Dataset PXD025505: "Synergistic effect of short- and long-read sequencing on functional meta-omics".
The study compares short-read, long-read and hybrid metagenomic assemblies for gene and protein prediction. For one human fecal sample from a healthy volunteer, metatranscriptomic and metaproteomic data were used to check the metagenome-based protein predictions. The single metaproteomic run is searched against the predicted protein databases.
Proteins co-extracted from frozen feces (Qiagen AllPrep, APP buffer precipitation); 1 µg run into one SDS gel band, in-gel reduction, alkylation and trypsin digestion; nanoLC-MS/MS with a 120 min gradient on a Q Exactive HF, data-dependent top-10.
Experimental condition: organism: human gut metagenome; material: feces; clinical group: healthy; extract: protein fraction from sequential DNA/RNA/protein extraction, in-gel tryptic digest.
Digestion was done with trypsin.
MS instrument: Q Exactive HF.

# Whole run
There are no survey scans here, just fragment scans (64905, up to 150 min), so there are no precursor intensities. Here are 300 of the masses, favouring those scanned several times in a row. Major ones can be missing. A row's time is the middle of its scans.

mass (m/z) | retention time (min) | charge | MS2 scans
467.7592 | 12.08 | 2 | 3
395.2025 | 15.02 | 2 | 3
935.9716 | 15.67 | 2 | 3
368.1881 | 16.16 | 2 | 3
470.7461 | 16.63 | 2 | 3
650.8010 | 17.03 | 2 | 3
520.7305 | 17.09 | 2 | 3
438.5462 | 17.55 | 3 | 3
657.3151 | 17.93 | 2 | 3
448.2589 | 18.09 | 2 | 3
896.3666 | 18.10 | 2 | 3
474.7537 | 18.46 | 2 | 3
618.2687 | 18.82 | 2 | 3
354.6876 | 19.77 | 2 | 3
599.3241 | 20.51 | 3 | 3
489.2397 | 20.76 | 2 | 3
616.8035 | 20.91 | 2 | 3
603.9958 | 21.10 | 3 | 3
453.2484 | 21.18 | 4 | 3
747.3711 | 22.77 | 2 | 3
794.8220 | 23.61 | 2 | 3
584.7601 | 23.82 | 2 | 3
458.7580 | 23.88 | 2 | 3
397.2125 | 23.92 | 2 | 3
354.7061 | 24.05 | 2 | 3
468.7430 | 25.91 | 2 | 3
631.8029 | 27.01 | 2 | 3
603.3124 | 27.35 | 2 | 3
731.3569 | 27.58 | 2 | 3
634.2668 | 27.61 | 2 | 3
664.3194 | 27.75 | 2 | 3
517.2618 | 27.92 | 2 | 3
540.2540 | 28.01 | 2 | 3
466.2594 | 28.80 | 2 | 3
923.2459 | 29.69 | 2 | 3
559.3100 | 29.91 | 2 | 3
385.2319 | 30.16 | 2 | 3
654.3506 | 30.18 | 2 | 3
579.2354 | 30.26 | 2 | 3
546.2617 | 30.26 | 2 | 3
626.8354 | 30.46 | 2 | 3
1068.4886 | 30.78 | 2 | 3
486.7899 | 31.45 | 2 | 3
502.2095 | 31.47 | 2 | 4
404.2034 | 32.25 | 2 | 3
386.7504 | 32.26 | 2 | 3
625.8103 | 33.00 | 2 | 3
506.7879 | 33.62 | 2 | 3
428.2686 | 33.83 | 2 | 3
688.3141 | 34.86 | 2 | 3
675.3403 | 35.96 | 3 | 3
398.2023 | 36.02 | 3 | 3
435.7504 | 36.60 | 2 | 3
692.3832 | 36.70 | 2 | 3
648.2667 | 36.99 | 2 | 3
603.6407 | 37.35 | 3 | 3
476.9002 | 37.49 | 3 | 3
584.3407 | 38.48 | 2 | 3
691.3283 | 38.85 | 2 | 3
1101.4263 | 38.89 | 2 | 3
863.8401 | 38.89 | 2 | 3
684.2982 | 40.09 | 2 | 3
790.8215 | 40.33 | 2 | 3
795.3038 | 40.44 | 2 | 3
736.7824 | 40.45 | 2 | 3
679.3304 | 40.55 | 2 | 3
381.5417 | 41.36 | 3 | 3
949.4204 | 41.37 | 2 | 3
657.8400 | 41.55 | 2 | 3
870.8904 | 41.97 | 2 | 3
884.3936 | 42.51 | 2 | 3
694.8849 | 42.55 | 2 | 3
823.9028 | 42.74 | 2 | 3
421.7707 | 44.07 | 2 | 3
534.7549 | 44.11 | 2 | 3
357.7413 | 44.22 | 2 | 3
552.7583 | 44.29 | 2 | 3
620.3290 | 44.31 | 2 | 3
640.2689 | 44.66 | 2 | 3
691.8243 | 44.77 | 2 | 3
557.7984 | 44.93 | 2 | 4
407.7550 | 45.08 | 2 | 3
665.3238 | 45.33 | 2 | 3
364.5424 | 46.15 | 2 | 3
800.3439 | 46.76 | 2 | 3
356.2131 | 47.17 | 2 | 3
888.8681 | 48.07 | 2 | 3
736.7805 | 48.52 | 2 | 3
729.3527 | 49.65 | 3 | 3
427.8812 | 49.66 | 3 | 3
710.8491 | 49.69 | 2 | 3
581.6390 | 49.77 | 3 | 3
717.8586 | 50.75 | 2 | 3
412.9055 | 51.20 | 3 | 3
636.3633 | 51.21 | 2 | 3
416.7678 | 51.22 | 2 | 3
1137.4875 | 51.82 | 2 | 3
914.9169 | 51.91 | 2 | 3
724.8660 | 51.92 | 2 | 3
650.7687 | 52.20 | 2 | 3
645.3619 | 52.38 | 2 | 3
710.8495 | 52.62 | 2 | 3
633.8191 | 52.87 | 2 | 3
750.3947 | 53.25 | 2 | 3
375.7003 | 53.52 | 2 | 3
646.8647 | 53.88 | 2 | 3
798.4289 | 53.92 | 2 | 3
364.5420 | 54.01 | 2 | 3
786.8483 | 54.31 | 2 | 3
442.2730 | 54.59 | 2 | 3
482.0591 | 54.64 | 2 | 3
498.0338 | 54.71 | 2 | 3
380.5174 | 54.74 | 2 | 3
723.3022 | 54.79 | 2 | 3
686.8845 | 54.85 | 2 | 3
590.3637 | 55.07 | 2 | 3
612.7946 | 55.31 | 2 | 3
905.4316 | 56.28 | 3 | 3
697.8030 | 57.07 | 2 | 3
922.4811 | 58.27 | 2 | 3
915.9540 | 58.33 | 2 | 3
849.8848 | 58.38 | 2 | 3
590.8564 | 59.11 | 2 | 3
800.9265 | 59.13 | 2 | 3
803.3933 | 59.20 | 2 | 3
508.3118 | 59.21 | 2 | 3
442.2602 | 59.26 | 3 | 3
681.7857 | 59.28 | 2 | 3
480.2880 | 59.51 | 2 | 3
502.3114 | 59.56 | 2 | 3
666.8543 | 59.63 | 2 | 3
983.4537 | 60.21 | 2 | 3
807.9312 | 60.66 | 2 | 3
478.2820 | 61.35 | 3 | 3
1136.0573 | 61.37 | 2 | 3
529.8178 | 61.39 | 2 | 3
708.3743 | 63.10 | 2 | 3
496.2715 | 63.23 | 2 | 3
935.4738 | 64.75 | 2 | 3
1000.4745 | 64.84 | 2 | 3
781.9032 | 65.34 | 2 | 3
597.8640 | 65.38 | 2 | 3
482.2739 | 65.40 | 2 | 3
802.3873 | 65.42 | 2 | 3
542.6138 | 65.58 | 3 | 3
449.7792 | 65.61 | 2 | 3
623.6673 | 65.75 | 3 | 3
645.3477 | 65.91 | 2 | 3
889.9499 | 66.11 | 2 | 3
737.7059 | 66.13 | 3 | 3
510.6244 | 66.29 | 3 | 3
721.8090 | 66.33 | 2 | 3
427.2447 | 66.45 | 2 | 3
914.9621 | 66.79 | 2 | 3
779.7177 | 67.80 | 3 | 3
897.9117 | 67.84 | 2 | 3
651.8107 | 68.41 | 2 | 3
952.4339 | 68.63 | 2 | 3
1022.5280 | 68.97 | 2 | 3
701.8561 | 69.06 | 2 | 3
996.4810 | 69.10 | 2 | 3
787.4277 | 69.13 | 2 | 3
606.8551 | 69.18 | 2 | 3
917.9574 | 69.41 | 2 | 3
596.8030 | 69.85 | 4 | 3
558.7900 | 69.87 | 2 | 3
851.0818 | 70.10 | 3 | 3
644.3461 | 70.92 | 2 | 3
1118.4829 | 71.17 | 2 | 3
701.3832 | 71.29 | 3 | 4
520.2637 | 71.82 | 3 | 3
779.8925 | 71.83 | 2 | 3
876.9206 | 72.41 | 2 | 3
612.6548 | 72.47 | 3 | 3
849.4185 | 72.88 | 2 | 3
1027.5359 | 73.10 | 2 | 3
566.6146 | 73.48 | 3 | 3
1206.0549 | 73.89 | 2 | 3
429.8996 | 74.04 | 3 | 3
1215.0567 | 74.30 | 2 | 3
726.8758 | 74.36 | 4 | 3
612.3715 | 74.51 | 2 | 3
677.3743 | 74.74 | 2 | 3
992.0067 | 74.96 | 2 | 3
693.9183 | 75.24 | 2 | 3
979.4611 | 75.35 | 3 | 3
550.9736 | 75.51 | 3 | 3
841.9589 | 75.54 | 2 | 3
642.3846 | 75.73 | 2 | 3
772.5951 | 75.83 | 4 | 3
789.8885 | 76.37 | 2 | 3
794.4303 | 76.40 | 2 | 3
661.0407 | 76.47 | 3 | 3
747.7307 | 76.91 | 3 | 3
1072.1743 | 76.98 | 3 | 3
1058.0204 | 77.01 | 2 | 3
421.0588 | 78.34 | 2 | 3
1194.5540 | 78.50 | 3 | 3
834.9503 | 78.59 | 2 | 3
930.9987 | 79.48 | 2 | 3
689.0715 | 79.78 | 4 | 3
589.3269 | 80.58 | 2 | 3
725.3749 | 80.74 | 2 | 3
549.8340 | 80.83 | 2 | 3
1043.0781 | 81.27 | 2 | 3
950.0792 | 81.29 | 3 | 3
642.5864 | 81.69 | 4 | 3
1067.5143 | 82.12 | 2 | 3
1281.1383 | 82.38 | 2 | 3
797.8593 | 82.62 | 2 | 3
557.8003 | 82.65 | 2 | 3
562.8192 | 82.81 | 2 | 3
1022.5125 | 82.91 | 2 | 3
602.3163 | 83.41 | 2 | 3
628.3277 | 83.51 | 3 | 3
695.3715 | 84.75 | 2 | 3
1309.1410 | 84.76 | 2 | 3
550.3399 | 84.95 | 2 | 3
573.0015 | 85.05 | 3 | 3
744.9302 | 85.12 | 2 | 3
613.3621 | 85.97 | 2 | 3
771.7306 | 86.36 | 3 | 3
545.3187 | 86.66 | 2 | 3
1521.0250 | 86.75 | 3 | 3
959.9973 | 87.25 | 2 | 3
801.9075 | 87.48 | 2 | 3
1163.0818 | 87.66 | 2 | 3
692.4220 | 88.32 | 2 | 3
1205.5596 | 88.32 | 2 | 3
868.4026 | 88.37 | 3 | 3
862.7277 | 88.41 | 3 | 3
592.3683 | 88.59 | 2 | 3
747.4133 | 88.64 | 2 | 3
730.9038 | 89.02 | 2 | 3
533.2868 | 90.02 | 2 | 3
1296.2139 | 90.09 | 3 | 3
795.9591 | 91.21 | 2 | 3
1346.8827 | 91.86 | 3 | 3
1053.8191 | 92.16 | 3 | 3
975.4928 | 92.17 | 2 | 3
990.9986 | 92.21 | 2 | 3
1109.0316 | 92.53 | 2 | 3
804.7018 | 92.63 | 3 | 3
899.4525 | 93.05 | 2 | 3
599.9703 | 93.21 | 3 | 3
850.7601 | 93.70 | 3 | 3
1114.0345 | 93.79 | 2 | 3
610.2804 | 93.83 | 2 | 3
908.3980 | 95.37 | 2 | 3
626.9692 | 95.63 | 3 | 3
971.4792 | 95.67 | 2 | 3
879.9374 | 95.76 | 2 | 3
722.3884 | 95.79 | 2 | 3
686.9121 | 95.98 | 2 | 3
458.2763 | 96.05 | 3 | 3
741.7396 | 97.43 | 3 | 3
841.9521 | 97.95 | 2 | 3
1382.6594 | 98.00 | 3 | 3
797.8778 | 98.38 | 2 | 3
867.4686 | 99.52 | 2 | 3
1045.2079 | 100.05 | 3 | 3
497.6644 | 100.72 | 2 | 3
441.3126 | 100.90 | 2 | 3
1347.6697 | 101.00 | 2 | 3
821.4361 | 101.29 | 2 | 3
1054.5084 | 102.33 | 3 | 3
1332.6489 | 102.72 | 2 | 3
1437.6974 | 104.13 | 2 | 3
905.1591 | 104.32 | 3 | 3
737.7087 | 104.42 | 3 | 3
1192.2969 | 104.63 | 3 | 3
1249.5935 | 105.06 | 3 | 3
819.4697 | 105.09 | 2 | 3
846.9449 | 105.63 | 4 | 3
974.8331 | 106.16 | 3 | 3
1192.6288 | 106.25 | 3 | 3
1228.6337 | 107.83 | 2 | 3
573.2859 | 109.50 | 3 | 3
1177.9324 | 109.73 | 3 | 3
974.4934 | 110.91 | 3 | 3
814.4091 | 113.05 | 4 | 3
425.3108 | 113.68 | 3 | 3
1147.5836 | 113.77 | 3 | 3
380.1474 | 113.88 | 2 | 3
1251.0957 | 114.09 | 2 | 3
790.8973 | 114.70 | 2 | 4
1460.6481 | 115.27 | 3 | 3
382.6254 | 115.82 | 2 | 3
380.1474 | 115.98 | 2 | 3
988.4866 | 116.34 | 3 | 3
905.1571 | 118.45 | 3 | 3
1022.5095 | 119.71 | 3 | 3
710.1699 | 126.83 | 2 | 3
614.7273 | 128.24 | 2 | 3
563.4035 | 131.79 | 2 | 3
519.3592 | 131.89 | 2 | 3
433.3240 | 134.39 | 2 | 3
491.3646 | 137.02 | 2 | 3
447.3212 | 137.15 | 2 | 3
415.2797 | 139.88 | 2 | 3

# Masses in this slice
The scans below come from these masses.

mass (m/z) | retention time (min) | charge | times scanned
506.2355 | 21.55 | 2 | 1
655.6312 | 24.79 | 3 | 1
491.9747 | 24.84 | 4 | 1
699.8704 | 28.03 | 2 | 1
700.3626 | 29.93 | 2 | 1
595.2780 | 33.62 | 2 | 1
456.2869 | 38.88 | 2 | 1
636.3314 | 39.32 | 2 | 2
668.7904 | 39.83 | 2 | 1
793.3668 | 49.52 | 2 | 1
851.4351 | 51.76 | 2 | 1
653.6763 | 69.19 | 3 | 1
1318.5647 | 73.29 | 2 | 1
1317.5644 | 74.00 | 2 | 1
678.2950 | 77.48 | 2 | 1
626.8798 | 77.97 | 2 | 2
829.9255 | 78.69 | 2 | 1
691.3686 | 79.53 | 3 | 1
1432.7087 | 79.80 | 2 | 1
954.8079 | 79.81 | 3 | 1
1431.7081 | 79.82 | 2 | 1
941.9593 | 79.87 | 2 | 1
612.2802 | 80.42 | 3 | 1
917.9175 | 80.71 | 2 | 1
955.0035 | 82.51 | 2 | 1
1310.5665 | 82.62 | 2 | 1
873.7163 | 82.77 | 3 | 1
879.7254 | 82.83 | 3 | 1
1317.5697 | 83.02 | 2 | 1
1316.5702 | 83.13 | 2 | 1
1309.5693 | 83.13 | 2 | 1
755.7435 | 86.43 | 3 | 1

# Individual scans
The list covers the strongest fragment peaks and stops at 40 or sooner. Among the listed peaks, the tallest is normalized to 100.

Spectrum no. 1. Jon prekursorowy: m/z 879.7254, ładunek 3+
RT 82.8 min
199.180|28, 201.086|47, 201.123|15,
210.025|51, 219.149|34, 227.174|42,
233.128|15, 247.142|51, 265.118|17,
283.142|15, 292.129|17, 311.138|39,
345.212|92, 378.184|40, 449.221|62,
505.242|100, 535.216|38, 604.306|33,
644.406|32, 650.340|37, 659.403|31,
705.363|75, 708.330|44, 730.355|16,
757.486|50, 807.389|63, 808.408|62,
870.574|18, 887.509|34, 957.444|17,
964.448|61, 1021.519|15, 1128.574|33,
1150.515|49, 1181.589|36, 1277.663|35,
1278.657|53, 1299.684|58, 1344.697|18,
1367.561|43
Fragment assignments: 345.212 -> y3, 505.242 -> y4, 604.306 -> y5, 705.363 -> y6, 964.448 -> y8, 1150.515 -> y10, 1367.561 -> y12, 247.142 -> b2, 378.184 -> b3, 449.221 -> b4, 219.149 -> a2
Best candidate: FVMAVSPLDC[Carbamidomethyl]M[Oxidation]GC[Carbamidomethyl]GEC[Carbamidomethyl]VTVC[Carbamidomethyl]PTK via the M+3 peak
Certainty: 80%
Competing matches: FVMAVSP[Oxidation]LDC[Carbamidomethyl]MGC[Carbamidomethyl]GEC[Carbamidomethyl]VTVC[Carbamidomethyl]PTK via the M+3 peak [5%]
These differ only in where the modification sits.

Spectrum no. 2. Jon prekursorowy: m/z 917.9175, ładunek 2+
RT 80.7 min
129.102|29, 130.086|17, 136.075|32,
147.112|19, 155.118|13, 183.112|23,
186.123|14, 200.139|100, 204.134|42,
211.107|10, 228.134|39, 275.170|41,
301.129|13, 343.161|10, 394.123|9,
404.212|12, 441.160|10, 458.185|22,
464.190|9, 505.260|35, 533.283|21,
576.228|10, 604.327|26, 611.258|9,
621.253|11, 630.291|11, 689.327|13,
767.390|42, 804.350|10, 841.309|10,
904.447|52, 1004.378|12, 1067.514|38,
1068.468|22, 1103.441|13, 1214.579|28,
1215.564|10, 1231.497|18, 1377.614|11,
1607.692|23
Fragment assignments: 147.112 -> y1, 204.134 -> y2, 275.170 -> y3, 404.212 -> y4, 505.260 -> y5, 604.327 -> y6, 767.390 -> y7, 904.447 -> y8, 1067.514 -> y9, 1214.579 -> y10, 689.327 -> y11^2, 1607.692 -> y13, 804.350 -> y13^2, 228.134 -> b2, 343.161 -> b3, 458.185 -> b4, 621.253 -> b5, 1231.497 -> b9, 129.102 -> y1-H2O, 130.086 -> y1-NH3, 186.123 -> y2-H2O, 211.107 -> b2-NH3, 441.160 -> b4-NH3, 200.139 -> a2, 301.129 -> int. YH, 394.123 -> int. DDY, 464.190 -> int. YHY, 611.258 -> int. YFYH, 136.075 -> imm(Y)
Best candidate: NLDDYFYHYVTEAGK
Certainty: 99%

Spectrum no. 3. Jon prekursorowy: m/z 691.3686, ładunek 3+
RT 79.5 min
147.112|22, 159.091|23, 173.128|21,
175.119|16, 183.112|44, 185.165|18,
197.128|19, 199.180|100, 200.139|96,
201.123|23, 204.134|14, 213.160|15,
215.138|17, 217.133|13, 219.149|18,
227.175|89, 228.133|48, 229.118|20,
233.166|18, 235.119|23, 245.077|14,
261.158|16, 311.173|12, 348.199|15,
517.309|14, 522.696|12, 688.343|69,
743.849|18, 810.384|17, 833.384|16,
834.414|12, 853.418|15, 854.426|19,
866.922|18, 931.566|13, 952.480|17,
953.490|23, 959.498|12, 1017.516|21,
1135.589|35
Fragment assignments: 147.112 -> y1, 1017.516 -> y9, 688.343 -> y12^2, 810.384 -> y14^2, 866.922 -> y15^2, 227.175 -> b2, 199.180 -> a2
Best candidate: LLLLDEPFNALDKEGQEK
Certainty: 45%
Competing matches: LILLDEPFNALDKEGQEK [45%]
The sequence fits with Ile and with Leu.

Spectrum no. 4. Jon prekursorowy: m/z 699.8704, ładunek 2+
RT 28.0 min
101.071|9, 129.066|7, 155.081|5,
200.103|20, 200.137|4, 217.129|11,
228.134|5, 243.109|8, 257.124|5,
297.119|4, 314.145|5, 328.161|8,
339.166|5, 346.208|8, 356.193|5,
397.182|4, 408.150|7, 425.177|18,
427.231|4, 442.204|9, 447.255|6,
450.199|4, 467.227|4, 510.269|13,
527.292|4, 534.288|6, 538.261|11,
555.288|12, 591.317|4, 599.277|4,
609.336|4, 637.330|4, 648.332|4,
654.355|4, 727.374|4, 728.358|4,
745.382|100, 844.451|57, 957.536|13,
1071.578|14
Fragment assignments: 346.208 -> y4, 447.255 -> y5, 534.288 -> y6, 648.332 -> y7, 745.382 -> y8, 844.451 -> y9, 957.536 -> y10, 1071.578 -> y11, 129.066 -> b2, 200.103 -> b3, 328.161 -> b4, 442.204 -> b5, 555.288 -> b6, 654.355 -> b7, 727.374 -> y8-H2O, 728.358 -> y8-NH3, 527.292 -> y11-H2O^2, 591.317 -> y12-H2O^2, 425.177 -> b5-NH3, 538.261 -> b6-NH3, 637.330 -> b7-NH3, 101.071 -> a2, 228.134 -> int. NI, 243.109 -> int. QN, 257.124 -> int. GAQ, 314.145 -> int. AQN, 356.193 -> int. QNI, 427.231 -> int. AQNI
Best candidate: AGAQNIVPNSTGAAK
Certainty: 99%

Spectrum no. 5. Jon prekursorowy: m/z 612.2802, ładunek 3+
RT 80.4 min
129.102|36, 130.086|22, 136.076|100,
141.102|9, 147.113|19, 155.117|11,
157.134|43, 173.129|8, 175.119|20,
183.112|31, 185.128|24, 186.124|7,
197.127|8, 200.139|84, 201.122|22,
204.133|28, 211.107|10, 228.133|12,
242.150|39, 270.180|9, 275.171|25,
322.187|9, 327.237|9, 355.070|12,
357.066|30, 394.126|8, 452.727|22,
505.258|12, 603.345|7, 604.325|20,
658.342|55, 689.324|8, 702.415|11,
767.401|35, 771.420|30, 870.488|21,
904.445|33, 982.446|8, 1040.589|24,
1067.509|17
Same neutral mass as scan 2, at another charge and at about the same time. The peaks in common include that scan's y1, y2, y3, y5, y6, y8, y9 and y11^2.
Fragment assignments: 147.113 -> y1, 204.133 -> y2, 275.171 -> y3, 505.258 -> y5, 604.325 -> y6, 904.445 -> y8, 452.727 -> y8^2, 1067.509 -> y9, 689.324 -> y11^2, 228.133 -> b2, 129.102 -> y1-H2O, 130.086 -> y1-NH3, 186.124 -> y2-H2O, 211.107 -> b2-NH3, 200.139 -> a2, 173.129 -> int. VT-CO, 183.112 -> int. VT-H2O, 201.122 -> int. VT, 394.126 -> int. DDY, 136.076 -> imm(Y)
Best candidate: NLDDYFYHYVTEAGK
Certainty: 99%

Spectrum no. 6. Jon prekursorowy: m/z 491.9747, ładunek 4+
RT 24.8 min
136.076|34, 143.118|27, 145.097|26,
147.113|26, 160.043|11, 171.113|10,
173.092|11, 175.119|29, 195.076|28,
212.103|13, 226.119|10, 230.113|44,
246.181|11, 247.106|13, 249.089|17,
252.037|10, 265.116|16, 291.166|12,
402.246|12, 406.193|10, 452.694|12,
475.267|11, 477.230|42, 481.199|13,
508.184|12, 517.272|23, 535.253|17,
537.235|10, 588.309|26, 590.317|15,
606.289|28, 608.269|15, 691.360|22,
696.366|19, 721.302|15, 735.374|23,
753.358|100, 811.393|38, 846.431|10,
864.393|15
Fragment assignments: 147.113 -> y1, 477.230 -> y4, 608.269 -> y5, 721.302 -> y12^2, 537.235 -> y14^3, 230.113 -> y4-H2O^2
Best candidate: AGINPAHVDSEEHMESNK
Certainty: 90%

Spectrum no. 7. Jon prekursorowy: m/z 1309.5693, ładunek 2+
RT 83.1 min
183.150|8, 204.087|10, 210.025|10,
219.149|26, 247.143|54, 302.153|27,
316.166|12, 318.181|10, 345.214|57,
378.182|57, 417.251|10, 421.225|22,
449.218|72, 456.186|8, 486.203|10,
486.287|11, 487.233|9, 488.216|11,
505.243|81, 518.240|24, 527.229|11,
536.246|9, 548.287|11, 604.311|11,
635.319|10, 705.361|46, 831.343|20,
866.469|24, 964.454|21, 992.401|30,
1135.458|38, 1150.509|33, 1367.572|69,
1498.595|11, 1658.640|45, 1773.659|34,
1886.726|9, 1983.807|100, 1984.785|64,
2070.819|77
Fragment assignments: 345.214 -> y3, 505.243 -> y4, 604.311 -> y5, 705.361 -> y6, 964.454 -> y8, 1150.509 -> y10, 1367.572 -> y12, 1498.595 -> y13, 1658.640 -> y14, 1773.659 -> y15, 1886.726 -> y16, 1983.807 -> y17, 992.401 -> y17^2, 2070.819 -> y18, 247.143 -> b2, 378.182 -> b3, 449.218 -> b4, 548.287 -> b5, 635.319 -> b6, 487.233 -> y4-H2O, 488.216 -> y4-NH3, 219.149 -> a2, 421.225 -> a4, 302.153 -> int. VMA
Best candidate: FVMAVSPLDC[Carbamidomethyl]MGC[Carbamidomethyl]GEC[Carbamidomethyl]VTVC[Carbamidomethyl]PTK
Certainty: 99%

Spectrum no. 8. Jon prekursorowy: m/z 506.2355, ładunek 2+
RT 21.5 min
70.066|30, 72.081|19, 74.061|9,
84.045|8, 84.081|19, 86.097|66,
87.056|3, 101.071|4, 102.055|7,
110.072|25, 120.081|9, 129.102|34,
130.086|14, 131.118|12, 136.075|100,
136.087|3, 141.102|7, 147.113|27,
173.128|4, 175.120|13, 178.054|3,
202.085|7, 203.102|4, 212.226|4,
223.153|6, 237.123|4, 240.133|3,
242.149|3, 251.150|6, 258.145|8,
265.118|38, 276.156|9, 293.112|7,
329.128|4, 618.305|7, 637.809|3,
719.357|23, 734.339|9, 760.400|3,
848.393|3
Fragment assignments: 147.113 -> y1, 276.156 -> y2, 618.305 -> y6, 719.357 -> y7, 848.393 -> y8, 293.112 -> b2, 129.102 -> y1-H2O, 130.086 -> y1-NH3, 258.145 -> y2-H2O, 265.118 -> a2, 74.061 -> imm(T), 84.045 -> imm(E-H2O), 84.081 -> imm(K-NH3), 86.097 -> imm(L/I), 102.055 -> imm(E), 136.075 -> imm(Y)
Best candidate: YETGDGIEK
Certainty: 99%

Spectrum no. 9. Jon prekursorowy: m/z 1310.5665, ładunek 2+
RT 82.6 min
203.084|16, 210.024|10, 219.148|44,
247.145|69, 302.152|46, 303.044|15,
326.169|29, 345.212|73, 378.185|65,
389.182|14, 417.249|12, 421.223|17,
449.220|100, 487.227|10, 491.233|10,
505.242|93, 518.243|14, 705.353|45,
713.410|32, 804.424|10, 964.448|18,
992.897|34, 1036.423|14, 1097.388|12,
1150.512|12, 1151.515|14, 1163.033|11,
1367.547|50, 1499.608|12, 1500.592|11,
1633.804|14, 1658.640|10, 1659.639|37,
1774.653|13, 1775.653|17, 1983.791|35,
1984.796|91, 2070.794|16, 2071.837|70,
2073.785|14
Fragment assignments: 345.212 -> y3, 505.242 -> y4, 705.353 -> y6, 804.424 -> y7, 964.448 -> y8, 1150.512 -> y10, 1658.640 -> y14, 1983.791 -> y17, 247.145 -> b2, 378.185 -> b3, 449.220 -> b4, 487.227 -> y4-H2O, 219.148 -> a2, 421.223 -> a4, 203.084 -> int. MA, 302.152 -> int. VMA, 326.169 -> int. PLD, 389.182 -> int. MAVS, 1151.515 -> y10 iso1, 1659.639 -> y14 iso1, 1984.796 -> y17 iso1
Best candidate: FVMAVSPLDC[Carbamidomethyl]MGC[Carbamidomethyl]GEC[Carbamidomethyl]VTVC[Carbamidomethyl]PTK via the M+2 peak
Certainty: 99%

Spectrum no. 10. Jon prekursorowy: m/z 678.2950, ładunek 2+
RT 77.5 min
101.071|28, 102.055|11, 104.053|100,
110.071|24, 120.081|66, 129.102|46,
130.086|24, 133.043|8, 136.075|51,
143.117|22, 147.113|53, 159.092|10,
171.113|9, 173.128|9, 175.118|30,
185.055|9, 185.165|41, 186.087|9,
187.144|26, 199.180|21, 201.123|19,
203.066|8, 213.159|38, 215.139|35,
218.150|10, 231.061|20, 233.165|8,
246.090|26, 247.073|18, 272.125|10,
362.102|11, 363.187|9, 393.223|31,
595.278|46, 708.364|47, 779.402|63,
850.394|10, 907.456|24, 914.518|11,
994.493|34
Fragment assignments: 175.118 -> y1, 393.223 -> y3, 595.278 -> y5, 708.364 -> y6, 779.402 -> y7, 907.456 -> y8, 994.493 -> y9, 231.061 -> b2, 362.102 -> b3, 203.066 -> a2, 173.128 -> int. LS-CO, 201.123 -> int. LS, 247.073 -> int. DM, 101.071 -> imm(Q), 104.053 -> imm(M), 120.081 -> imm(F)
Best candidate: DDMSQALSDAFR
Certainty: 45%
Competing matches: DDMSQAISDAFR [45%]
The sequence fits with Ile and with Leu.

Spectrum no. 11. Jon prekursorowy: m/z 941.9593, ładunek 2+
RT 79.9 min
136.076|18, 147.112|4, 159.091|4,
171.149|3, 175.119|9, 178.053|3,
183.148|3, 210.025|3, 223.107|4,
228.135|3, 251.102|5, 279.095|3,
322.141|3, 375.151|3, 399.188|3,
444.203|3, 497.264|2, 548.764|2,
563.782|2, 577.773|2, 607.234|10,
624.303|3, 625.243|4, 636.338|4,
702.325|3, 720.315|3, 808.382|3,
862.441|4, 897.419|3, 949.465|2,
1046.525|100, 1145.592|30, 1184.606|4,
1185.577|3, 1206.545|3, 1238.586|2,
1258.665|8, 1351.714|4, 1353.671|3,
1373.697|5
Fragment assignments: 175.119 -> y1, 636.338 -> y5, 862.441 -> y7, 949.465 -> y8, 1046.525 -> y9, 1145.592 -> y10, 1258.665 -> y11, 1373.697 -> y12, 251.102 -> b2, 322.141 -> b3, 625.243 -> b6, 607.234 -> b6-H2O, 720.315 -> b7-H2O, 223.107 -> a2, 375.151 -> int. ASTD, 136.076 -> imm(Y)
Best candidate: SYASTDIVPSPENFLSR
Certainty: 65%
Competing matches: SYASTDLVPSPENFLSR [30%]
The sequence fits with Ile and with Leu.

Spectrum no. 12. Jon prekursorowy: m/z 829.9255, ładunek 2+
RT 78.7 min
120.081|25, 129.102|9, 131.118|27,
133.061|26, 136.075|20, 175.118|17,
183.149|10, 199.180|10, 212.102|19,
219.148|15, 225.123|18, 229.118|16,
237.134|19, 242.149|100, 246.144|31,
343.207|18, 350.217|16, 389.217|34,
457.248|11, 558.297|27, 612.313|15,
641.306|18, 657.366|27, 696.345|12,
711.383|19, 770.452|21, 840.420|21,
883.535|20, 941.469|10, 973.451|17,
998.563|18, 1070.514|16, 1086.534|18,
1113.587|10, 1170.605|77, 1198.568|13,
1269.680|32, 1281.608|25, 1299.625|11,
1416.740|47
Fragment assignments: 133.061 -> y1, 246.144 -> y2, 237.134 -> b2, 350.217 -> b3, 612.313 -> b5, 711.383 -> b6, 840.420 -> b7, 941.469 -> b8, 1070.514 -> b9, 1198.568 -> b10, 1299.625 -> b11, 229.118 -> y2-NH3, 1281.608 -> b11-H2O, 641.306 -> b11-H2O^2, 120.081 -> imm(F)
Best candidate: VHLFDVETEQTILN via the M+1 peak
Certainty: 99%

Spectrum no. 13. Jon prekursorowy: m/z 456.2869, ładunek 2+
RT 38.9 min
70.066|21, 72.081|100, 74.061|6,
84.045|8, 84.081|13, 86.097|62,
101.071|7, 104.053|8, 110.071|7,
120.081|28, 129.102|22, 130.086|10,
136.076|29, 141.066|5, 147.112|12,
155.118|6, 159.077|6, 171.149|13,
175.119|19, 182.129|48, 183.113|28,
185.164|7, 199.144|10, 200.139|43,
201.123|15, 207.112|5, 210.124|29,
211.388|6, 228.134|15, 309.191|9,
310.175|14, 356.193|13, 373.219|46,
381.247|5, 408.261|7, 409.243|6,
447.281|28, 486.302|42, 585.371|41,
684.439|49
Fragment assignments: 175.119 -> y1, 373.219 -> y3, 486.302 -> y4, 585.371 -> y5, 684.439 -> y6, 228.134 -> b2, 356.193 -> y3-NH3, 210.124 -> b2-H2O, 309.191 -> b3-H2O, 310.175 -> b3-NH3, 408.261 -> b4-H2O, 409.243 -> b4-NH3, 101.071 -> a1, 200.139 -> a2, 447.281 -> precursor-H2O^2, 171.149 -> int. VV-CO, 199.144 -> int. VV, 70.066 -> imm(P), 72.081 -> imm(V), 74.061 -> imm(T), 84.045 -> imm(Q-NH3), 86.097 -> imm(L/I)
Best candidate: QVVVLPTR
Certainty: 99%

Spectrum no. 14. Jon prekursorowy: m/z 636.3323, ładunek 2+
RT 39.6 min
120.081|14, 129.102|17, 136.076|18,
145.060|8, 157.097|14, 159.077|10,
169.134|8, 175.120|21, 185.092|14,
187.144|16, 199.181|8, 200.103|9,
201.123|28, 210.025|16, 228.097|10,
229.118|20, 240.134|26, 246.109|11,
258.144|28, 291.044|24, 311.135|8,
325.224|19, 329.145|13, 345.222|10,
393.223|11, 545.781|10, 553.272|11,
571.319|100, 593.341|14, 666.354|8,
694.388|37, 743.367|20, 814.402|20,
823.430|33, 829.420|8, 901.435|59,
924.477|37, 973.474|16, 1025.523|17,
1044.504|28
Fragment assignments: 175.120 -> y1, 345.222 -> y3, 571.319 -> y5, 743.367 -> y7, 814.402 -> y8, 901.435 -> y9, 157.097 -> b2, 258.144 -> b3, 240.134 -> b3-H2O, 129.102 -> a2
Best candidate: VGTISAGDPEIGR
Certainty: 99%
Probably mixed in: SGTTTETSLAFR, charge 2, m/z 635.82; its peaks: 145.060 -> b2, 246.109 -> b3, 393.223 -> y3, 593.341 -> y5, 694.388 -> y6, 823.430 -> y7, 924.477 -> y8, 1025.523 -> y9

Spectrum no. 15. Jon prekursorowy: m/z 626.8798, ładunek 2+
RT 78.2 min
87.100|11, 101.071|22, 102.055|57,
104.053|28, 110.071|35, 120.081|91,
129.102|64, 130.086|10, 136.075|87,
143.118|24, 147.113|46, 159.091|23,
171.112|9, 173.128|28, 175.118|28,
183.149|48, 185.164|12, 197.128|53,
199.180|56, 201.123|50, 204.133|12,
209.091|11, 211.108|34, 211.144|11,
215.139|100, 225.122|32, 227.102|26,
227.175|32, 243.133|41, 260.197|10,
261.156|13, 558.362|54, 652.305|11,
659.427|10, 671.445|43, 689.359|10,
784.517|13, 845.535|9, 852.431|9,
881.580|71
Fragment assignments: 147.113 -> y1, 260.197 -> y2, 558.362 -> y6, 671.445 -> y7, 881.580 -> y9, 243.133 -> b2, 129.102 -> y1-H2O, 130.086 -> y1-NH3, 225.122 -> b2-H2O, 102.055 -> a1, 215.139 -> a2
Best candidate: EIEPLLGAGLIK
Certainty: 99%

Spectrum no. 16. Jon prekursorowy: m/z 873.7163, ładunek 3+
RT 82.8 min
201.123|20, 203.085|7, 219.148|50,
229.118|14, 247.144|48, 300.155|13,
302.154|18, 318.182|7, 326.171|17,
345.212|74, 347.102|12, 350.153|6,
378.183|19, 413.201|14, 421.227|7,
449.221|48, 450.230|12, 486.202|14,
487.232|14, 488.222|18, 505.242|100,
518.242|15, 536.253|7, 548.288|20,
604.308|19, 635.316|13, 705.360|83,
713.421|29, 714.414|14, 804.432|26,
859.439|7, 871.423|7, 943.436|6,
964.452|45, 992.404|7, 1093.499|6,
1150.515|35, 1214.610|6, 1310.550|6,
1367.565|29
Fragment assignments: 345.212 -> y3, 505.242 -> y4, 604.308 -> y5, 705.360 -> y6, 804.432 -> y7, 964.452 -> y8, 1093.499 -> y9, 1150.515 -> y10, 1310.550 -> y11, 1367.565 -> y12, 992.404 -> y17^2, 247.144 -> b2, 378.183 -> b3, 449.221 -> b4, 548.288 -> b5, 635.316 -> b6, 487.232 -> y4-H2O, 488.222 -> y4-NH3, 219.148 -> a2, 421.227 -> a4, 201.123 -> int. VT, 203.085 -> int. MA, 229.118 -> int. LD, 302.154 -> int. VMA, 326.171 -> int. PLD, 347.102 -> int. C[Carbamidomethyl]GE, 413.201 -> int. SPLD, 486.202 -> int. PLDC[Carbamidomethyl]
Best candidate: FVMAVSPLDC[Carbamidomethyl]MGC[Carbamidomethyl]GEC[Carbamidomethyl]VTVC[Carbamidomethyl]PTK via the M+1 peak
Certainty: 99%

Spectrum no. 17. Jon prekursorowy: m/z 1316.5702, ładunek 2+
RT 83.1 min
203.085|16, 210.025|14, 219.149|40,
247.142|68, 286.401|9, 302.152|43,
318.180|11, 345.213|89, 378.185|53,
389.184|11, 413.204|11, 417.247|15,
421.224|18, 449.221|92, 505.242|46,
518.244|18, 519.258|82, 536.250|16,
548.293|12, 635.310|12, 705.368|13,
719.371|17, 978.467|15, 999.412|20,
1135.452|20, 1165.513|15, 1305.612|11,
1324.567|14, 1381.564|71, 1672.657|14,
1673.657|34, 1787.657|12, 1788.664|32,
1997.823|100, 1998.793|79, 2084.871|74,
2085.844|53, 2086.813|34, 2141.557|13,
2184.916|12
Compared with scan 7, the neutral mass is about 14.00 Da heavier. Recurring here: that scan's b2, b3, b4, b5, b6 and y3. Moved by the same mass: that scan's y4 to 519.258, y6 to 719.371, y8 to 978.467, y12 to 1381.564, y14 to 1672.657.
Fragment assignments: 345.213 -> y3, 519.258 -> y4, 719.371 -> y6, 978.467 -> y8, 1324.567 -> y11, 1381.564 -> y12, 1672.657 -> y14, 1787.657 -> y15, 1997.823 -> y17, 999.412 -> y17^2, 2084.871 -> y18, 247.142 -> b2, 378.185 -> b3, 449.221 -> b4, 548.293 -> b5, 635.310 -> b6, 219.149 -> a2, 421.224 -> a4, 203.085 -> int. MA, 302.152 -> int. VMA, 389.184 -> int. MAVS, 413.204 -> int. SPLD
Best candidate: FVMAVSPLDC[Carbamidomethyl]MGC[Carbamidomethyl]GEC[Carbamidomethyl]VTVC[Propionamide]PTK
Certainty: 75%

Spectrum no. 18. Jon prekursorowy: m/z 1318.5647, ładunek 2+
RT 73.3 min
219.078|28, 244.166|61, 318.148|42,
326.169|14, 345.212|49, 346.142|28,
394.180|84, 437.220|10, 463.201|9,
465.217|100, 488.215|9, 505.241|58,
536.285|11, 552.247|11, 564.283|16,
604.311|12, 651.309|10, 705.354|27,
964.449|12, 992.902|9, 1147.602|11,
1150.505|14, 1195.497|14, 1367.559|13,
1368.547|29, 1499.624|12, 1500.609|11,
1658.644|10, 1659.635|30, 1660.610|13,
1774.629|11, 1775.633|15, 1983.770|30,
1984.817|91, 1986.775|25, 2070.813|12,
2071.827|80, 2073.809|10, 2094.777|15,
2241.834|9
Fragment assignments: 345.212 -> y3, 505.241 -> y4, 604.311 -> y5, 705.354 -> y6, 964.449 -> y8, 1150.505 -> y10, 1367.559 -> y12, 1658.644 -> y14, 2070.813 -> y18, 394.180 -> b3, 465.217 -> b4, 564.283 -> b5, 651.309 -> b6, 488.215 -> y4-NH3, 437.220 -> a4, 536.285 -> a5, 219.078 -> int. M[Oxidation]A, 318.148 -> int. VM[Oxidation]A, 326.169 -> int. PLD, 1659.635 -> y14 iso1, 2071.827 -> y18 iso1
Best candidate: FVM[Oxidation]AVSPLDC[Carbamidomethyl]MGC[Carbamidomethyl]GEC[Carbamidomethyl]VTVC[Carbamidomethyl]PTK via the M+2 peak
Certainty: 99%

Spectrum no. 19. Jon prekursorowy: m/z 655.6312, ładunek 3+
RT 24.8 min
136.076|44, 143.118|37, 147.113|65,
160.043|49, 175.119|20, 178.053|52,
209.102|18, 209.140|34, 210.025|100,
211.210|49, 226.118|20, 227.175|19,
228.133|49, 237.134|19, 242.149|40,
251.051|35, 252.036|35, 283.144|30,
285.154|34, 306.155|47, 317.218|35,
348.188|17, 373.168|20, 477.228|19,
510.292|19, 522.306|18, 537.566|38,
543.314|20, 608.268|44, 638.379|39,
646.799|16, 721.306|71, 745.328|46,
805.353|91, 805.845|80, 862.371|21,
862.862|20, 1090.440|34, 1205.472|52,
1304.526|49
The same neutral mass as scan 6, at another charge and at about the same time. Shared peaks include that scan's y1, y4, y5 and y12^2.
Fragment assignments: 147.113 -> y1, 348.188 -> y3, 477.228 -> y4, 608.268 -> y5, 745.328 -> y6, 373.168 -> y6^2, 1090.440 -> y9, 1205.472 -> y10, 1304.526 -> y11, 721.306 -> y12^2, 805.353 -> y14^2, 862.371 -> y15^2, 242.149 -> b3, 285.154 -> int. GIN, 306.155 -> int. PAH
Best candidate: AGINPAHVDSEEHMESNK
Certainty: 99%

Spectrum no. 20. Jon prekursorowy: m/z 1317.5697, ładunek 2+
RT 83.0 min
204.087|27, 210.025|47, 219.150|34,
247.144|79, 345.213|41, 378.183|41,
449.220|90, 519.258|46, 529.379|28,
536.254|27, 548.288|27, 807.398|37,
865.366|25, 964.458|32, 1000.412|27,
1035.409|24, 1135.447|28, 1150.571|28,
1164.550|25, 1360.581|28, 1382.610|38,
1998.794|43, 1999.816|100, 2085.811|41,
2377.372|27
Relative to scan 7, the neutral mass is about 16.00 Da heavier. The peaks in common include that scan's b2, b3, b4, b5, y3 and y8. Moved by the same mass, divided by the ion's charge: scan 7's y17 to 1999.816, y17^2 to 1000.412.
Fragment assignments: 345.213 -> y3, 964.458 -> y8, 1999.816 -> y17, 1000.412 -> y17^2, 247.144 -> b2, 378.183 -> b3, 449.220 -> b4, 548.288 -> b5, 1035.409 -> y18-NH3^2, 219.150 -> a2
Best candidate: FVMAVSPLDC[Carbamidomethyl]M[Oxidation]GC[Carbamidomethyl]GEC[Carbamidomethyl]VTVC[Carbamidomethyl]PTK
Certainty: 90%

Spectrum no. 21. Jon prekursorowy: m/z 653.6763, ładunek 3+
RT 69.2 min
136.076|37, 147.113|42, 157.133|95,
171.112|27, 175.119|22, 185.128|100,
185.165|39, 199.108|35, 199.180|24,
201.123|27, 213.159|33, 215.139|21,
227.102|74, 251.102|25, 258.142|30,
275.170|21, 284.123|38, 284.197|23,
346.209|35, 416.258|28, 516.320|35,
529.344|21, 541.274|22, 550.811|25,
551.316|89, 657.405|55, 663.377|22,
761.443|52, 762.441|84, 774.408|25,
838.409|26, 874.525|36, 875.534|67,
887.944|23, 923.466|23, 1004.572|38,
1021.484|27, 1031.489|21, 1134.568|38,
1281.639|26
Fragment assignments: 147.113 -> y1, 275.170 -> y2, 346.209 -> y3, 516.320 -> y5, 663.377 -> y6, 1021.484 -> y9, 1134.568 -> y10, 1281.639 -> y11, 838.409 -> y15^2, 887.944 -> y16^2, 923.466 -> y17^2, 185.128 -> b2, 284.197 -> b3, 258.142 -> y2-NH3, 774.408 -> y7-NH3, 157.133 -> a2
Best candidate: LAVAGQ[Deamidated]HFLDDQFGLAQK
Certainty: 50%
Competing matches: LAVAGQHFLDDQFGLAQK via the M+1 peak [40%]
The 1 Da shift has two readings: isotope or deamidation.

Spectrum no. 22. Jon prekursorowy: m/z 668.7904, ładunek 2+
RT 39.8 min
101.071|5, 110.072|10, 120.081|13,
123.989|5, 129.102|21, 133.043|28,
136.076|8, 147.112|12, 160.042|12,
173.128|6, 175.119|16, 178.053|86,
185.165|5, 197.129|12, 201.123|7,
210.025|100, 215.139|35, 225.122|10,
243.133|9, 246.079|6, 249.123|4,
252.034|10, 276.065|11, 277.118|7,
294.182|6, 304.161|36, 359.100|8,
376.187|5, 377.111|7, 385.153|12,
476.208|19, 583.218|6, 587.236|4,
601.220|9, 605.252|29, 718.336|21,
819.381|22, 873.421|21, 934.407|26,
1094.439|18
Fragment assignments: 175.119 -> y1, 304.161 -> y2, 476.208 -> y4, 605.252 -> y5, 718.336 -> y6, 819.381 -> y7, 934.407 -> y8, 1094.439 -> y9, 243.133 -> b2, 587.236 -> y5-H2O, 225.122 -> b2-H2O, 385.153 -> b3-H2O, 601.220 -> b5-H2O, 215.139 -> a2, 359.100 -> int. C[Carbamidomethyl]DT-H2O, 377.111 -> int. C[Carbamidomethyl]DT, 133.043 -> imm(C(cam))
Best candidate: ELC[Carbamidomethyl]DTLEGDER
Certainty: 99%

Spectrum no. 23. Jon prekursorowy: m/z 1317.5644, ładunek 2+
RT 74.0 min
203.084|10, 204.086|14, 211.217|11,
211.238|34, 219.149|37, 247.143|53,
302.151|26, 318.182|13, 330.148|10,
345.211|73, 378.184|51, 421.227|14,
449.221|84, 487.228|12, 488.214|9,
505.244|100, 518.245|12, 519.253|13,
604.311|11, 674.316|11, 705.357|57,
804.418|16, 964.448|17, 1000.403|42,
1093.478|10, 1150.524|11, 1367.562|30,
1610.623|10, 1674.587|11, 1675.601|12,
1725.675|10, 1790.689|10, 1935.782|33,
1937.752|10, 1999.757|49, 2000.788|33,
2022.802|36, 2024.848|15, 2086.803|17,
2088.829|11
The same precursor as scan 20, but 9 min earlier. Recurring here: scan 20's b2, b3, b4, y3, y8 and y17^2.
Fragment assignments: 345.211 -> y3, 505.244 -> y4, 604.311 -> y5, 705.357 -> y6, 804.418 -> y7, 964.448 -> y8, 1150.524 -> y10, 1367.562 -> y12, 1000.403 -> y17^2, 2086.803 -> y18, 1093.478 -> y19^2, 247.143 -> b2, 378.184 -> b3, 449.221 -> b4, 487.228 -> y4-H2O, 488.214 -> y4-NH3, 219.149 -> a2, 421.227 -> a4, 203.084 -> int. MA, 302.151 -> int. VMA
Best candidate: FVMAVSPLDC[Carbamidomethyl]M[Oxidation]GC[Carbamidomethyl]GEC[Carbamidomethyl]VTVC[Carbamidomethyl]PTK
Certainty: 99%

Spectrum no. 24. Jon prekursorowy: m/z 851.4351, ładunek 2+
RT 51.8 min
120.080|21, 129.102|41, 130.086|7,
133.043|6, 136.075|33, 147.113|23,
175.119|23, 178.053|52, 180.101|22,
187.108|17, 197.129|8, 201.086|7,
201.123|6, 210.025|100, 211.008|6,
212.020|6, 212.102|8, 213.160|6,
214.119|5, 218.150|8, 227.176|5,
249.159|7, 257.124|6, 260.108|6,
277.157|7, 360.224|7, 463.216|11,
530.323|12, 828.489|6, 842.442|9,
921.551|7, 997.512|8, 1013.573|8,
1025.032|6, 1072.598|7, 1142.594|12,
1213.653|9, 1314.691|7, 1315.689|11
Fragment assignments: 147.113 -> y1, 218.150 -> y2, 360.224 -> y4, 530.323 -> y6, 828.489 -> y9, 1013.573 -> y11, 1142.594 -> y12, 1213.653 -> y13, 1314.691 -> y14, 260.108 -> b3, 129.102 -> y1-H2O, 130.086 -> y1-NH3, 201.123 -> y2-NH3, 842.442 -> precursor-H2O^2, 214.119 -> int. AAA, 257.124 -> int. GAQ, 1315.689 -> y14 iso1
Best candidate: MGAQTAEANINAGIAAAK
Certainty: 99%

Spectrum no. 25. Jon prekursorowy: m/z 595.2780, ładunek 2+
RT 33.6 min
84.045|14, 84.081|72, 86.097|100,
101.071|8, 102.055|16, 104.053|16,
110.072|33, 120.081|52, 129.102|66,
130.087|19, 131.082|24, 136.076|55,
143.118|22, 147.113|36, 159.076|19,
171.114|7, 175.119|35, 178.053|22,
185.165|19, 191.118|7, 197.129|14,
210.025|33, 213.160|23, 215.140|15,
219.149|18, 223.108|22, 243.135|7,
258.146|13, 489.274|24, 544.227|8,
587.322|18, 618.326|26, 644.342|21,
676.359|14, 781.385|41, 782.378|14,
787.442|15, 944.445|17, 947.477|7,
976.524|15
Fragment assignments: 175.119 -> y1, 489.274 -> y5, 618.326 -> y6, 781.385 -> y7, 944.445 -> y8, 159.076 -> b2, 131.082 -> a2, 258.146 -> int. SGI, 84.045 -> imm(E-H2O), 86.097 -> imm(L/I), 102.055 -> imm(E), 136.076 -> imm(Y)
Best candidate: SASYYESGIGR
Certainty: 99%

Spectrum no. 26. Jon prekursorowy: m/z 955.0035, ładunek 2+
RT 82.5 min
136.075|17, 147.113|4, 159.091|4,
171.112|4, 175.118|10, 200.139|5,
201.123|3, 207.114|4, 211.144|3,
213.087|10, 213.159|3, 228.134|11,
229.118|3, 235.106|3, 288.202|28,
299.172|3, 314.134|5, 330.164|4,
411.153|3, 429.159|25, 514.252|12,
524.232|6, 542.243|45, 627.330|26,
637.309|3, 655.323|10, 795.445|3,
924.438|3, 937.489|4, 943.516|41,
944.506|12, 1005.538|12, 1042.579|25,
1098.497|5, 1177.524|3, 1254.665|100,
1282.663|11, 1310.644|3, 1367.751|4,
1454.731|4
Fragment assignments: 175.118 -> y1, 288.202 -> y2, 943.516 -> y9, 1042.579 -> y10, 1254.665 -> y12, 1367.751 -> y13, 211.144 -> b2, 542.243 -> b5, 655.323 -> b6, 524.232 -> b5-H2O, 514.252 -> a5, 627.330 -> a6, 201.123 -> int. VT, 213.087 -> int. PD, 229.118 -> int. DI, 314.134 -> int. PDT, 330.164 -> int. TDI, 429.159 -> int. PDTD
Best candidate: LPDTDIPDVPGVTSVDLR
Certainty: 90%

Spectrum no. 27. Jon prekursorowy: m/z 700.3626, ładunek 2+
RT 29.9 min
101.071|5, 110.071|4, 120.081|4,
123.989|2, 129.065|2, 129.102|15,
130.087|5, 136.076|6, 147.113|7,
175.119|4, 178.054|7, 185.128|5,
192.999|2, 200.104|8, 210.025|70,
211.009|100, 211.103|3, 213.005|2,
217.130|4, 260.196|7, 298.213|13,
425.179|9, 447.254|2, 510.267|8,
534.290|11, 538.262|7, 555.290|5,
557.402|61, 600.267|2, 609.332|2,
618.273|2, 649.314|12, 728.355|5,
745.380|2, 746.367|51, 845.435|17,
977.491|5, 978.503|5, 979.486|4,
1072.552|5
Against scan 4, this peptide measures about 0.98 Da heavier. The peaks in common include that scan's b2, b3, b6, y5 and y6. Shifted by that mass: that scan's y7 to 649.314, y8 to 746.367, y9 to 845.435, y11 to 1072.552.
Fragment assignments: 147.113 -> y1, 447.254 -> y5, 534.290 -> y6, 649.314 -> y7, 746.367 -> y8, 845.435 -> y9, 1072.552 -> y11, 129.065 -> b2, 200.104 -> b3, 555.290 -> b6, 129.102 -> y1-H2O, 130.087 -> y1-NH3, 728.355 -> y8-H2O, 425.179 -> b5-NH3, 538.262 -> b6-NH3, 101.071 -> a2
Best candidate: AGAQNIVPN[Deamidated]STGAAK
Certainty: 99%

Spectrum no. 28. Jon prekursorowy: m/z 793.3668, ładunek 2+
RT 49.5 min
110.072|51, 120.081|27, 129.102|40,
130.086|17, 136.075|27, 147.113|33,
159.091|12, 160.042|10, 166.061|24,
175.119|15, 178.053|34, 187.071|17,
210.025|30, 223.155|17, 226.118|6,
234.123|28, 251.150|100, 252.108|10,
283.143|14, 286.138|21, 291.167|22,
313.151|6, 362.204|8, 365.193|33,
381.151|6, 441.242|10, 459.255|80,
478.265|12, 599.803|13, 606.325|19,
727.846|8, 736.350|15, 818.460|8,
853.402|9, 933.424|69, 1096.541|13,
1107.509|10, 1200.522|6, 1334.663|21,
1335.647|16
Fragment assignments: 147.113 -> y1, 853.402 -> y7, 1200.522 -> y10, 187.071 -> b2, 286.138 -> b3, 129.102 -> y1-H2O, 130.086 -> y1-NH3, 136.075 -> imm(Y)
Best candidate: GEVVTDMSNVDQYK via the M+1 peak
Certainty: 85%

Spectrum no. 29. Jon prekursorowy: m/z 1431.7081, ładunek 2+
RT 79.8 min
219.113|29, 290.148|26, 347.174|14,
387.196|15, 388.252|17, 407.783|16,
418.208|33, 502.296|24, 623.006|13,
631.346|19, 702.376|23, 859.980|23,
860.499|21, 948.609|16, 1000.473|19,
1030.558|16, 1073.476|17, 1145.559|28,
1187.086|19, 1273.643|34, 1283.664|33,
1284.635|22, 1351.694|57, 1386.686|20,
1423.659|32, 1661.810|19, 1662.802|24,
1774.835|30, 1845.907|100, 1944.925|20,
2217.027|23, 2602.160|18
Fragment assignments: 388.252 -> y4, 502.296 -> y5, 631.346 -> y6, 702.376 -> y7, 1145.559 -> y10, 1273.643 -> y11, 1661.810 -> y14, 219.113 -> b2, 290.148 -> b3, 418.208 -> b4, 1845.907 -> b17, 1000.473 -> b10-NH3, 347.174 -> int. FAQ, 1662.802 -> y14 iso1
Best candidate: AFAQVEGNTVALC[Carbamidomethyl]DIKQEWAENGLAK
Certainty: 90%

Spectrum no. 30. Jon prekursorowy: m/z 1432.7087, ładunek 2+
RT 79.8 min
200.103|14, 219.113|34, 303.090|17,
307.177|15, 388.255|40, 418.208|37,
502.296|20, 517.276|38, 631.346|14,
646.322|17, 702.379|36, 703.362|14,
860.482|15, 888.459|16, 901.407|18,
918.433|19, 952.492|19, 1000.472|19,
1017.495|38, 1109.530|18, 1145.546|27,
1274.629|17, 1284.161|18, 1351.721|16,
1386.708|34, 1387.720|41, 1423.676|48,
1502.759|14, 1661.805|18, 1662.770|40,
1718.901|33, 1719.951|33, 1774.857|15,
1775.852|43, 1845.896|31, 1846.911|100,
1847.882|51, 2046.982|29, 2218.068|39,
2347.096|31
Fragment assignments: 388.255 -> y4, 502.296 -> y5, 631.346 -> y6, 702.379 -> y7, 888.459 -> y8, 1274.629 -> y11, 1387.720 -> y12, 1502.759 -> y13, 1662.770 -> y14, 1775.852 -> y15, 2046.982 -> y18, 2218.068 -> y20, 1109.530 -> y20^2, 2347.096 -> y21, 219.113 -> b2, 418.208 -> b4, 517.276 -> b5, 646.322 -> b6, 918.433 -> b9, 1017.495 -> b10, 1846.911 -> b17, 901.407 -> b9-NH3, 1000.472 -> b10-NH3, 1423.676 -> precursor-NH3^2, 200.103 -> int. AQ
Best candidate: AFAQVEGNTVALC[Carbamidomethyl]DIKQ[Deamidated]EWAENGLAK via the M+1 peak
Certainty: 90%

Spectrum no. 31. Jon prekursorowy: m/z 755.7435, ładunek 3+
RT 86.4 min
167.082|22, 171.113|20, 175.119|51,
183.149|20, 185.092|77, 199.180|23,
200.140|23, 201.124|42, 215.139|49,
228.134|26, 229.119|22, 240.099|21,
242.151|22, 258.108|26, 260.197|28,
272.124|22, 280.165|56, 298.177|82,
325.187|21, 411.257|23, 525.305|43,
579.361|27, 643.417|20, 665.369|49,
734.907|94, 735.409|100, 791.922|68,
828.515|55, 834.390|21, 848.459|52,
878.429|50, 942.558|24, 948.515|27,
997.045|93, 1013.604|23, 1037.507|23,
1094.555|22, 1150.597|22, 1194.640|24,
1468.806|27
Fragment assignments: 260.197 -> y2, 643.417 -> y6, 942.558 -> y9, 1013.604 -> y10, 1468.806 -> y14, 734.907 -> y14^2, 791.922 -> y15^2, 848.459 -> y16^2, 948.515 -> y18^2, 997.045 -> y19^2, 272.124 -> b3, 242.151 -> int. AGI, 280.165 -> int. PSI-H2O, 298.177 -> int. PSI, 325.187 -> int. INP, 411.257 -> int. PSII, 525.305 -> int. PSIIN, 735.409 -> y14^2 iso1
Best candidate: DGVPSIINPDDKAGIEAALQLK via the M+1 peak
Certainty: 90%

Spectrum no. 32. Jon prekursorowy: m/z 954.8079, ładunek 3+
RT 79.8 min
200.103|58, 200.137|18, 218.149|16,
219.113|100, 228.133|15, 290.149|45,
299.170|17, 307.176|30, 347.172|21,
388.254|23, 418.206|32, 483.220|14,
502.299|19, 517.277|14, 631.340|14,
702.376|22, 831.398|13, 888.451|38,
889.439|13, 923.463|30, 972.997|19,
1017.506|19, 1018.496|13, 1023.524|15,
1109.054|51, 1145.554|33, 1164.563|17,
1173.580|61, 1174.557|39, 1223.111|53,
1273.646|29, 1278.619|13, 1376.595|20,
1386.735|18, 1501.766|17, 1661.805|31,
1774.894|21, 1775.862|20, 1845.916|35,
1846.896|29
The same neutral mass as scan 29, in a different charge state and at about the same time. Shared peaks include that scan's b17, y4, y5, y6, y7, y10, y11 and y14.
Fragment assignments: 218.149 -> y2, 388.254 -> y4, 502.299 -> y5, 631.340 -> y6, 702.376 -> y7, 888.451 -> y8, 1145.554 -> y10, 1273.646 -> y11, 1386.735 -> y12, 1501.766 -> y13, 1661.805 -> y14, 831.398 -> y14^2, 1774.894 -> y15, 972.997 -> y17^2, 1023.524 -> y18^2, 1109.054 -> y20^2, 1173.580 -> y21^2, 1223.111 -> y22^2, 219.113 -> b2, 290.149 -> b3, 418.206 -> b4, 517.277 -> b5, 1017.506 -> b10, 1845.916 -> b17, 923.463 -> b17^2, 200.137 -> y2-H2O, 1164.563 -> y21-H2O^2, 1278.619 -> y23-NH3^2, 200.103 -> int. AQ, 228.133 -> int. QV, 299.170 -> int. AQV, 347.172 -> int. FAQ
Best candidate: AFAQVEGNTVALC[Carbamidomethyl]DIKQEWAENGLAK
Certainty: 99%

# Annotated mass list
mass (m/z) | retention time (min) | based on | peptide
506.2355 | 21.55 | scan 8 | YETGDGIEK
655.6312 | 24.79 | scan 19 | AGINPAHVDSEEHMESNK
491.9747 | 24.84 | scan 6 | AGINPAHVDSEEHMESNK
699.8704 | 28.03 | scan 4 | AGAQNIVPNSTGAAK
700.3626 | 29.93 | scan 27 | AGAQNIVPN[Deamidated]STGAAK
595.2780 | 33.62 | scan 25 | SASYYESGIGR
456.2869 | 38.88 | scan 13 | QVVVLPTR
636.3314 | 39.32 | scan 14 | VGTISAGDPEIGR
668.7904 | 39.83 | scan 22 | ELC[Carbamidomethyl]DTLEGDER
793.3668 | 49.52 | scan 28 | GEVVTDMSNVDQYK via the M+1 peak
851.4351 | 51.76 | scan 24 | MGAQTAEANINAGIAAAK
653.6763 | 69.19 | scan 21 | LAVAGQ[Deamidated]HFLDDQFGLAQK (uncertain)
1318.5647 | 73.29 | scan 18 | FVM[Oxidation]AVSPLDC[Carbamidomethyl]MGC[Carbamidomethyl]GEC[Carbamidomethyl]VTVC[Carbamidomethyl]PTK via the M+2 peak
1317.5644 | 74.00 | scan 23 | FVMAVSPLDC[Carbamidomethyl]M[Oxidation]GC[Carbamidomethyl]GEC[Carbamidomethyl]VTVC[Carbamidomethyl]PTK
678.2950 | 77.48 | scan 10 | DDMSQALSDAFR (I or L uncertain)
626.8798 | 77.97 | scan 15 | EIEPLLGAGLIK
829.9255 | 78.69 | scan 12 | VHLFDVETEQTILN via the M+1 peak
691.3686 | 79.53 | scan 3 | LLLLDEPFNALDKEGQEK (I or L uncertain)
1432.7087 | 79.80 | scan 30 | AFAQVEGNTVALC[Carbamidomethyl]DIKQ[Deamidated]EWAENGLAK via the M+1 peak
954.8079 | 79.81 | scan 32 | AFAQVEGNTVALC[Carbamidomethyl]DIKQEWAENGLAK
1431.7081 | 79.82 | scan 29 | AFAQVEGNTVALC[Carbamidomethyl]DIKQEWAENGLAK
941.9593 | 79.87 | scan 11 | SYASTDIVPSPENFLSR (I or L uncertain)
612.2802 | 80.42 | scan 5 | NLDDYFYHYVTEAGK
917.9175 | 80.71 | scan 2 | NLDDYFYHYVTEAGK
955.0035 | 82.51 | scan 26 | LPDTDIPDVPGVTSVDLR
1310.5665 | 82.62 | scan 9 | FVMAVSPLDC[Carbamidomethyl]MGC[Carbamidomethyl]GEC[Carbamidomethyl]VTVC[Carbamidomethyl]PTK via the M+2 peak
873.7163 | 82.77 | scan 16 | FVMAVSPLDC[Carbamidomethyl]MGC[Carbamidomethyl]GEC[Carbamidomethyl]VTVC[Carbamidomethyl]PTK via the M+1 peak
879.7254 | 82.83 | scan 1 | FVMAVSPLDC[Carbamidomethyl]M[Oxidation]GC[Carbamidomethyl]GEC[Carbamidomethyl]VTVC[Carbamidomethyl]PTK via the M+3 peak (site uncertain)
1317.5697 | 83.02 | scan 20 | FVMAVSPLDC[Carbamidomethyl]M[Oxidation]GC[Carbamidomethyl]GEC[Carbamidomethyl]VTVC[Carbamidomethyl]PTK
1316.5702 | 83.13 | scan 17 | FVMAVSPLDC[Carbamidomethyl]MGC[Carbamidomethyl]GEC[Carbamidomethyl]VTVC[Propionamide]PTK (uncertain)
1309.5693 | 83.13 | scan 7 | FVMAVSPLDC[Carbamidomethyl]MGC[Carbamidomethyl]GEC[Carbamidomethyl]VTVC[Carbamidomethyl]PTK
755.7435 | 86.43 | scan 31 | DGVPSIINPDDKAGIEAALQLK via the M+1 peak